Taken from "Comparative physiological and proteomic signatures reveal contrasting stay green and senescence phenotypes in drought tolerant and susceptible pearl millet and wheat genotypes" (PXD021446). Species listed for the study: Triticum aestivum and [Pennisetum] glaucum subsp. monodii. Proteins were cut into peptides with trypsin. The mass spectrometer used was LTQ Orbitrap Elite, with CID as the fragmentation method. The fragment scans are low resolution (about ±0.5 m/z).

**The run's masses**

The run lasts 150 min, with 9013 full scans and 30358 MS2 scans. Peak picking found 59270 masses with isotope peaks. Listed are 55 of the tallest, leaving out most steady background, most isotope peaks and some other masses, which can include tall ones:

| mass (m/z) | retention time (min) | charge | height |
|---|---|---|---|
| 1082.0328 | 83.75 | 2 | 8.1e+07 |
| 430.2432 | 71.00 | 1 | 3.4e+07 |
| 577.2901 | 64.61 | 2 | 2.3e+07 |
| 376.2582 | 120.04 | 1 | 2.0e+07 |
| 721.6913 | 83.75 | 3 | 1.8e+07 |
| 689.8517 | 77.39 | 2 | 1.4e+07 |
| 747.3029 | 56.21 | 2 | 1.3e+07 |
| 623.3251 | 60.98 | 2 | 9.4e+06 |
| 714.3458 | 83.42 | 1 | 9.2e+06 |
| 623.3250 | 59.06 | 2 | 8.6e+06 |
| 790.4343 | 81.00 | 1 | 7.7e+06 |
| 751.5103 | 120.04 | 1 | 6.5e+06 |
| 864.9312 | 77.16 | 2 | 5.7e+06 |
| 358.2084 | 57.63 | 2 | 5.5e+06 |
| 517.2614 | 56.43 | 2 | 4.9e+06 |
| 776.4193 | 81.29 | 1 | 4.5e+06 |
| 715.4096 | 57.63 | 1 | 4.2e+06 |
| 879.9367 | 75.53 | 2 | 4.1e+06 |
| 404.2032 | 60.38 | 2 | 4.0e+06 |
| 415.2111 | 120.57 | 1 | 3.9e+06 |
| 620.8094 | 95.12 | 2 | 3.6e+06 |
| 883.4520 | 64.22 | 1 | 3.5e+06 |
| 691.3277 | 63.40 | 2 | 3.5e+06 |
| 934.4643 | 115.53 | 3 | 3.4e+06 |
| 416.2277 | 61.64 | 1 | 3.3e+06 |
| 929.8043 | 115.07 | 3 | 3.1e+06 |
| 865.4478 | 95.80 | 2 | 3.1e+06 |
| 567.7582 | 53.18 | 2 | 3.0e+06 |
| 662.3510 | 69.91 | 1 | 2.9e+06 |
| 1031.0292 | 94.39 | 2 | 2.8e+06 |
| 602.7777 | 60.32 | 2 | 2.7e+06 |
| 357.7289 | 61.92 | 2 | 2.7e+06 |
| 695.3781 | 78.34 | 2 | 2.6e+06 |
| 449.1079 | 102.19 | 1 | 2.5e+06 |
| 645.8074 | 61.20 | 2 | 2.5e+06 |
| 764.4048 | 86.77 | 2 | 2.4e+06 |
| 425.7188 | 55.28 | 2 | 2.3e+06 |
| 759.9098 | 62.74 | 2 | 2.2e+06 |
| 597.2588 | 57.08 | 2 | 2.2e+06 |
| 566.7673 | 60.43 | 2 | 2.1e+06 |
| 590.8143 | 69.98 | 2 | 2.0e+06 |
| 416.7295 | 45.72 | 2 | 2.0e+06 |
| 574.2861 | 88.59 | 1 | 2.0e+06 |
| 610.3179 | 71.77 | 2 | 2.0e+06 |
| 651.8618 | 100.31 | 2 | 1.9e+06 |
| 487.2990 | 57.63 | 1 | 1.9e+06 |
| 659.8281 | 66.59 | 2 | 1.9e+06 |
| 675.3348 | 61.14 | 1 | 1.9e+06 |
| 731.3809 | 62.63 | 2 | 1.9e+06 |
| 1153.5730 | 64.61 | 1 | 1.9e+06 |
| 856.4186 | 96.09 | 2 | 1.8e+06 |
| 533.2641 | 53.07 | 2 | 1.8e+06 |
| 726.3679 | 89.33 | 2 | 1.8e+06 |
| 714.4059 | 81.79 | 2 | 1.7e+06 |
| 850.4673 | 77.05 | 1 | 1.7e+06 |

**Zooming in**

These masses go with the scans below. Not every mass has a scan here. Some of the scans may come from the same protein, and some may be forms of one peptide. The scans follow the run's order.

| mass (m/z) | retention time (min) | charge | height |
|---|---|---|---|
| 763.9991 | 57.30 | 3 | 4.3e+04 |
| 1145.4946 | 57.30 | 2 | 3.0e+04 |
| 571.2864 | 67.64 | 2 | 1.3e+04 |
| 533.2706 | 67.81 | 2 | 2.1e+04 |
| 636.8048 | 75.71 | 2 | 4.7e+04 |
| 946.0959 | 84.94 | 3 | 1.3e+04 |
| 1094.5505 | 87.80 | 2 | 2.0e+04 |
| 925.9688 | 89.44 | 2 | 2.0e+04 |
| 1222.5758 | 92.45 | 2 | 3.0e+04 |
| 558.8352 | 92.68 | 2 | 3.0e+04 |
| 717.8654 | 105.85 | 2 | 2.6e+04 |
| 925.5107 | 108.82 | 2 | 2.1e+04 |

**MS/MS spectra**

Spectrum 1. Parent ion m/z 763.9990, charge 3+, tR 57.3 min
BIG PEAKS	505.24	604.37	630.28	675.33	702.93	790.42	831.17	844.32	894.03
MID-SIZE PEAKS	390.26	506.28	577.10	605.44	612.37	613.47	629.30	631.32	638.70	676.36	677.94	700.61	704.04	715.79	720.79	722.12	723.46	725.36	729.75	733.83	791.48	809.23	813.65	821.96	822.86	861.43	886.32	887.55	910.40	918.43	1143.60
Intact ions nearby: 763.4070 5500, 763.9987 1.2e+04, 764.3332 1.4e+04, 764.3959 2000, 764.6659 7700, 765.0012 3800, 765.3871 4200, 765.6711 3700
Suggested sequence: TEQDGVQQEQNDGADAVDSQR
How sure: 0.99
Source protein: Importin N-terminal domain-containing protein (CFC21_040788, A0A9R1JTD0, Triticum aestivum)
Ions assigned: 831.17 is y(15)++, 505.24 is y(4)+, 630.28 is b(6)+, 790.42 is y(7)+, 604.37 is y(5)+, 844.32 is b(16)++, 675.33 is y(6)+, 702.93 is y(13)++, 631.32 is b(6)+ iso1, 821.96 is y(15)-H2O++, 886.32 is b(8)+, 629.30 is b(11)++ or y(12)-H2O++, 918.43 is y(9)+, 390.26 is y(3)+, 791.48 is y(7)+ iso1, 677.94 is b(12)-H2O++, 506.28 is y(4)+ iso1, 861.43 is y(8)+, 676.36 is y(6)+ iso1, 1143.60 is b(10)+, 715.79 is b(13)++, 605.44 is y(5)+ iso1

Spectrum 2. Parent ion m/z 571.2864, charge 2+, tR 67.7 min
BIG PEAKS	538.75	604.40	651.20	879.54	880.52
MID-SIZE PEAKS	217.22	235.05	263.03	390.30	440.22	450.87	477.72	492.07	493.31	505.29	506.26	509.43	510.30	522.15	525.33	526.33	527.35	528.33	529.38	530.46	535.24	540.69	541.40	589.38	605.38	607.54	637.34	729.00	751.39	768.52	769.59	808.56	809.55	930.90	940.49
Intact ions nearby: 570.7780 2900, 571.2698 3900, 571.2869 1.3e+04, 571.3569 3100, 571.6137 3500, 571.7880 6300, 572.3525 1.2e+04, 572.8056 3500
Suggested sequence: VYAGFVDTGGR
How sure: 0.99
Source protein: Germin-like protein (LOC123130017, A0A3B6NJD6, Triticum aestivum)
Ions assigned: 879.54 is y(9)+, 604.40 is y(6)+, 880.52 is y(9)+ iso1, 505.29 is y(5)+, 808.56 is y(8)+, 235.05 is a(2)+, 751.39 is y(7)+, 263.03 is b(2)+, 506.26 is y(5)+ iso1, 390.30 is y(4)+, 605.38 is y(6)+ iso1, 809.55 is y(8)+ iso1, 637.34 is b(6)+

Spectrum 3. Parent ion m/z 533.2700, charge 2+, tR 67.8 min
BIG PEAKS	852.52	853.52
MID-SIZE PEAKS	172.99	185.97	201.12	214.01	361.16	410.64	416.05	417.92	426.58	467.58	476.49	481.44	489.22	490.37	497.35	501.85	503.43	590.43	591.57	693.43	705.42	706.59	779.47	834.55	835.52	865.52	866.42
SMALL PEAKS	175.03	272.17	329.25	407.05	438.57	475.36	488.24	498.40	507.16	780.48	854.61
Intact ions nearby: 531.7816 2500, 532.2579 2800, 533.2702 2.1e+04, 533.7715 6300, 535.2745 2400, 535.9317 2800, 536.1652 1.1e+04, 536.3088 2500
Suggested sequence: NVFDSNTLR
How sure: 0.99
Source protein: Importin N-terminal domain-containing protein (CFC21_040788, A0A9R1JTD0, Triticum aestivum)
Ions assigned: 852.52 is y(7)+, 853.52 is y(7)+ iso1, 705.42 is y(6)+, 185.97 is a(2)+, 214.01 is b(2)+, 476.49 is y(8)++ or b(4)+, 590.43 is y(5)+, 361.16 is b(3)+, 417.92 is y(7)-H2O++, 467.58 is y(8)-H2O++, 706.59 is y(6)+ iso1, 503.43 is y(4)+, 834.55 is y(7)-H2O+, 591.57 is y(5)+ iso1, 175.03 is y(1)+

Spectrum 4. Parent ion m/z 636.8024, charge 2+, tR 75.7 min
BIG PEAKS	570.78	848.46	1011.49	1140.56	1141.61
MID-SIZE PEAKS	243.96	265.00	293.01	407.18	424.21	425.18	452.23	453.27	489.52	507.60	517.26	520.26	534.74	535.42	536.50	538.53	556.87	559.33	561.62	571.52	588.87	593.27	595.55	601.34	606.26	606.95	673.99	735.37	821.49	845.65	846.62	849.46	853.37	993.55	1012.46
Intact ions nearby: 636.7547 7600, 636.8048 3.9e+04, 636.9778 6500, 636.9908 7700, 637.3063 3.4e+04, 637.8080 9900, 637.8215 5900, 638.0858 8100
Suggested sequence: SNLHPWIYEN
How sure: 0.95
Source protein: Nucleoside diphosphate kinase (LOC123086637, A0A3B6HWH7, Triticum aestivum)
Ions assigned: 848.46 is b(7)+, 1140.56 is b(9)+, 1011.49 is b(8)+, 1141.61 is b(9)+ iso1, 570.78 is b(9)++, 849.46 is b(7)+ iso1, 425.18 is y(3)+, 821.49 is y(6)+, 1012.46 is b(8)+ iso1, 452.23 is b(4)+, 593.27 is y(9)++, 993.55 is b(8)-H2O+, 735.37 is b(6)+, 407.18 is y(3)-H2O+, 424.21 is a(4)+, 520.26 is y(4)-H2O+

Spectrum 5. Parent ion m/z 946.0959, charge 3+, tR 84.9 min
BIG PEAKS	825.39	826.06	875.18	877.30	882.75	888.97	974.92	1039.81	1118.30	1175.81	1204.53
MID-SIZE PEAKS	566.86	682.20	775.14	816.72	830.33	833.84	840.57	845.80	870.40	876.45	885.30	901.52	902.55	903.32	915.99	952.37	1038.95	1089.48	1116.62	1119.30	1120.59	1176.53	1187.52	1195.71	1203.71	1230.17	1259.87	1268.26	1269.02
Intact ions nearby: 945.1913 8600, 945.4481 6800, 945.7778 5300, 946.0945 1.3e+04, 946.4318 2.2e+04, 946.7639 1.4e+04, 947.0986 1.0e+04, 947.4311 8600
Suggested sequence: [+42.0106]-MQQGDGTEAQVTWDDQQNINRFGR
How sure: 0.99
Source protein: Prefoldin subunit 4 (CFC21_079407, A0A9R1L1T5, Triticum aestivum)
Ions assigned: 1204.53 is y(21)++, 1118.30 is y(19)++, 974.92 is y(16)++, 875.18 is y(14)++, 1175.81 is y(20)++, 825.39 is y(13)++, 1038.95 is y(17)++, 1268.26 is y(22)++, 876.45 is y(7)+, 775.14 is y(12)++, 1187.52 is b(11)+, 1089.48 is y(18)++, 566.86 is y(9)++

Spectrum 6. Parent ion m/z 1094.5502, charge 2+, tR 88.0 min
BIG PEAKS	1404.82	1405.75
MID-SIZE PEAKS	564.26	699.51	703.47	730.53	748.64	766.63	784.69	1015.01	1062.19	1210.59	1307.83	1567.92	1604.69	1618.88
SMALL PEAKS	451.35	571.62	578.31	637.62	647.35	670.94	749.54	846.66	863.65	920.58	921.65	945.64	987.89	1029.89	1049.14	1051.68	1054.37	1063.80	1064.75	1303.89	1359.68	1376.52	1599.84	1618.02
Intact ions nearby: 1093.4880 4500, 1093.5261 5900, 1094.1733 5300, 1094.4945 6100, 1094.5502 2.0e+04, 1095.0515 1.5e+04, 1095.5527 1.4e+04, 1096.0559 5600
Suggested sequence: AFLTTSYPPPVEADGAPDALR
How sure: 0.90
Source protein: Importin N-terminal domain-containing protein (CFC21_040788, A0A9R1JTD0, Triticum aestivum)
Ions assigned: 1404.82 is y(14)+, 1405.75 is y(14)+ iso1, 1307.83 is y(13)+, 766.63 is b(7)-H2O+, 699.51 is y(7)+, 1567.92 is y(15)+, 1210.59 is y(12)+, 1303.89 is b(12)+, 571.62 is y(5)+, 863.65 is b(8)-H2O+, 1618.02 is b(16)+, 1599.84 is b(16)-H2O+

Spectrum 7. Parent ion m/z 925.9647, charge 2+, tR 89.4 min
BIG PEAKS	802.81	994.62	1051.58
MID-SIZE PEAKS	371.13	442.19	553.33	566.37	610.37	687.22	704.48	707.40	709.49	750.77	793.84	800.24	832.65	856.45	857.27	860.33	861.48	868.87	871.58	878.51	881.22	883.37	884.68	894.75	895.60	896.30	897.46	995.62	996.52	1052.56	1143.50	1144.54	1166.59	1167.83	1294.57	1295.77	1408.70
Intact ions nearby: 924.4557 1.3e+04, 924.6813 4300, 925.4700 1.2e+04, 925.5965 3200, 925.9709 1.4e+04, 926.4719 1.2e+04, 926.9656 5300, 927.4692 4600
Suggested sequence: DMPVLQDGPPPGGFAPVR with an M+1 precursor
How sure: 0.80
Other contenders: DMPVLQ[+0.9840]DGPPPGGFAPVR (0.05)
Source protein: NADH dehydrogenase [ubiquinone] 1 alpha subcomplex subunit 13 (CFC21_051185, A0A9R1GP16, Triticum aestivum)
Ions assigned for the first candidate: 802.81 is y(16)++, 1051.58 is y(11)+, 994.62 is y(10)+, 897.46 is y(9)+, 1052.56 is y(11)+ iso1, 1166.59 is y(12)+, 995.62 is y(10)+ iso1, 856.45 is b(8)+, 800.24 is y(8)+, 371.13 is y(3)+, 704.48 is y(14)++, 1294.57 is y(13)+, 442.19 is y(4)+, 1408.70 is b(14)+

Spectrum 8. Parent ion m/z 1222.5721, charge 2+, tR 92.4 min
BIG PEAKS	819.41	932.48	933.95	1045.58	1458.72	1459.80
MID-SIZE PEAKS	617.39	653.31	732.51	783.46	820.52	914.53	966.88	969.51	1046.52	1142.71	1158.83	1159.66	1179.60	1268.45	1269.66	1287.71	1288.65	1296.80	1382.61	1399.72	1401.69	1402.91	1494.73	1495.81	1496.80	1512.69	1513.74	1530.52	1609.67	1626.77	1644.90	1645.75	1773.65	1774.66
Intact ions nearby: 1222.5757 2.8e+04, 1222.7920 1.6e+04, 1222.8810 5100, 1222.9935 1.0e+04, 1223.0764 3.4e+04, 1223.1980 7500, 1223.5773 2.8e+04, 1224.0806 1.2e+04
Suggested sequence: EANENLEDAGNELILSDEDVVR
How sure: 0.99
Source protein: Prefoldin subunit 4 (CFC21_079407, A0A9R1L1T5, Triticum aestivum)
Ions assigned: 932.48 is y(8)+, 819.41 is y(7)+, 1458.72 is y(13)+, 1045.58 is y(9)+, 1459.80 is y(13)+ iso1, 1512.69 is b(14)+, 1644.90 is y(15)+, 1046.52 is y(9)+ iso1, 1513.74 is b(14)+ iso1, 617.39 is y(5)+, 1287.71 is y(11)+, 1401.69 is y(12)+, 1626.77 is y(15)-H2O+, 820.52 is y(7)+ iso1, 1645.75 is y(15)+ iso1, 1382.61 is b(13)-NH3+, 1269.66 is y(11)-H2O+, 1268.45 is b(12)-H2O+, 732.51 is y(6)+, 1494.73 is b(14)-H2O+, 1288.65 is y(11)+ iso1, 1399.72 is b(13)+, 653.31 is b(6)-H2O+, 914.53 is y(8)-H2O+, 783.46 is b(7)-NH3+, 969.51 is b(9)-NH3+

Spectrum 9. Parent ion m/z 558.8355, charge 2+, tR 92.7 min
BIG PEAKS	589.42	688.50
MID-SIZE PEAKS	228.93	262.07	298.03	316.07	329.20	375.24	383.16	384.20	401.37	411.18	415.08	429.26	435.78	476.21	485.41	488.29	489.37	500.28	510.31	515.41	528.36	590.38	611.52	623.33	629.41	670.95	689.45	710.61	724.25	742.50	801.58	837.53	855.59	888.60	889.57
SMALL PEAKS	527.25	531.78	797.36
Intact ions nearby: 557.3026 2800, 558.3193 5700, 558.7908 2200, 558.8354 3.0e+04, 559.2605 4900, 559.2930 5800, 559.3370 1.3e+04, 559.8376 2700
Suggested sequence: LDSLVTLLSR
How sure: 0.50
Other contenders: LDSIVTLLSR (0.50)
Source protein: Importin N-terminal domain-containing protein (CFC21_040788, A0A9R1JTD0, Triticum aestivum)
Ions assigned for the first candidate: 589.42 is y(5)+, 688.50 is y(6)+, 590.38 is y(5)+ iso1, 435.78 is y(8)-H2O++, 375.24 is y(3)+, 689.45 is y(6)+ iso1, 528.36 is b(5)+, 888.60 is y(8)+, 488.29 is y(4)+, 510.31 is b(5)-H2O+, 262.07 is y(2)+, 411.18 is b(4)-H2O+, 837.53 is b(8)-H2O+, 298.03 is b(3)-H2O+, 429.26 is b(4)+, 316.07 is b(3)+, 801.58 is y(7)+, 855.59 is b(8)+, 489.37 is y(4)+ iso1, 629.41 is b(6)+, 742.50 is b(7)+, 889.57 is y(8)+ iso1

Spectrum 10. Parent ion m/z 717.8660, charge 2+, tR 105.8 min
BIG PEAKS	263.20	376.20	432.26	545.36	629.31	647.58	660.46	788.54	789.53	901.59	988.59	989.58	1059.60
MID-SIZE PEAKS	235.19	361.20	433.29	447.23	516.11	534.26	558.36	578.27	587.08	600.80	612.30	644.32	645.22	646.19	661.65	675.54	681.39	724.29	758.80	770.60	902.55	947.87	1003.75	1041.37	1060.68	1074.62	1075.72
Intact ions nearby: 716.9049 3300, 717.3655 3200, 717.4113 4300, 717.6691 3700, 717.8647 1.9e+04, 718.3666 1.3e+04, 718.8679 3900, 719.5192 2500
Suggested sequence: DFLASLQDLAADR
How sure: 0.99
Source protein: PWWP domain-containing protein (LOC123043502, A0A3B6BZJ2, Triticum aestivum)
Ions assigned: 660.46 is y(6)+, 788.54 is y(7)+, 988.59 is y(9)+, 901.59 is y(8)+, 1059.60 is y(10)+, 432.26 is y(4)+, 989.58 is y(9)+ iso1, 647.58 is b(6)+, 263.20 is b(2)+, 789.53 is y(7)+ iso1, 376.20 is b(3)+, 545.36 is y(5)+, 629.31 is b(6)-H2O+, 447.23 is b(4)+, 587.08 is y(11)++, 1003.75 is b(9)+, 534.26 is b(5)+, 235.19 is a(2)+, 661.65 is y(6)+ iso1, 361.20 is y(3)+, 902.55 is y(8)+ iso1, 1074.62 is b(10)+, 1060.68 is y(10)+ iso1, 1075.72 is b(10)+ iso1, 433.29 is y(4)+ iso1

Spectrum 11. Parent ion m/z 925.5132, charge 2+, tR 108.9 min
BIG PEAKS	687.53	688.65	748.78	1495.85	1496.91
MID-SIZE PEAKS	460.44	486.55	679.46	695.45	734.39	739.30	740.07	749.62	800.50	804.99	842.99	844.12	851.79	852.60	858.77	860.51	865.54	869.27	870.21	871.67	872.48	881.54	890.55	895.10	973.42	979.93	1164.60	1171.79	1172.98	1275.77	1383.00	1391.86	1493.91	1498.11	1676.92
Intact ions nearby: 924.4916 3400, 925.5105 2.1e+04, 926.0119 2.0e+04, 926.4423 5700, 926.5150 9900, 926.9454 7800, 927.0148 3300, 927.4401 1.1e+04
Suggested sequence: [+42.0106]-AQIPNLDNAALNLTALR
How sure: 0.99
Source protein: Uncharacterized protein (CFC21_094195, A0A9R1LML4, Triticum aestivum)
Ions assigned: 748.78 is y(14)++, 687.53 is y(6)+, 1495.85 is y(14)+, 1496.91 is y(14)+ iso1, 890.55 is b(8)-H2O+, 869.27 is y(16)++, 800.50 is y(7)+, 804.99 is y(15)++, 460.44 is y(4)+, 679.46 is b(6)+, 1171.79 is y(11)+, 871.67 is y(8)+

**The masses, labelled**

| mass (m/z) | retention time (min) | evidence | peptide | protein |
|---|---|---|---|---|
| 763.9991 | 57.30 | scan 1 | TEQDGVQQEQNDGADAVDSQR | Importin N-terminal domain-containing protein (A0A9R1JTD0) |
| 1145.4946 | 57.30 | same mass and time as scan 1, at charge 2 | TEQDGVQQEQNDGADAVDSQR | Importin N-terminal domain-containing protein (A0A9R1JTD0) |
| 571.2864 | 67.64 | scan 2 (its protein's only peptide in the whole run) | VYAGFVDTGGR | Germin-like protein (A0A3B6NJD6) (rests on one peptide) |
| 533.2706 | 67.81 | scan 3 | NVFDSNTLR | Importin N-terminal domain-containing protein (A0A9R1JTD0) |
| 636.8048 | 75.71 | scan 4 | SNLHPWIYEN | Nucleoside diphosphate kinase (A0A3B6HWH7) |
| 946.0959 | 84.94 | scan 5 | [+42.0106]-MQQGDGTEAQVTWDDQQNINRFGR | Prefoldin subunit 4 (A0A9R1L1T5) |
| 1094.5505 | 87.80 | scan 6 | AFLTTSYPPPVEADGAPDALR | Importin N-terminal domain-containing protein (A0A9R1JTD0) |
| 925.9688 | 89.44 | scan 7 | DMPVLQDGPPPGGFAPVR with an M+1 precursor (uncertain) | NADH dehydrogenase [ubiquinone] 1 alpha subcomplex subunit 13 (A0A9R1GP16) |
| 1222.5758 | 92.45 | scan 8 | EANENLEDAGNELILSDEDVVR | Prefoldin subunit 4 (A0A9R1L1T5) |
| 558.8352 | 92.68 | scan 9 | LDSLVTLLSR (I or L uncertain) | Importin N-terminal domain-containing protein (A0A9R1JTD0) |
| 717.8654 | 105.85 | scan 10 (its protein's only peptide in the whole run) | DFLASLQDLAADR | PWWP domain-containing protein (A0A3B6BZJ2) (rests on one peptide) |
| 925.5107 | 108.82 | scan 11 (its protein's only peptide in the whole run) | [+42.0106]-AQIPNLDNAALNLTALR | Uncharacterized protein (A0A9R1LML4) (rests on one peptide) |

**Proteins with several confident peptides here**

- Scans 1, 3, 6 and 9: 4 peptides of Importin N-terminal domain-containing protein (CFC21_040788, A0A9R1JTD0, Triticum aestivum). These scans cover residues 170-178, 254-274 and 876-906 of its 981 residues.
- Scans 5 and 8: 2 peptides of Prefoldin subunit 4 (CFC21_079407, A0A9R1L1T5, Triticum aestivum). These scans cover residues 1-24 and 41-62 of its 126 residues.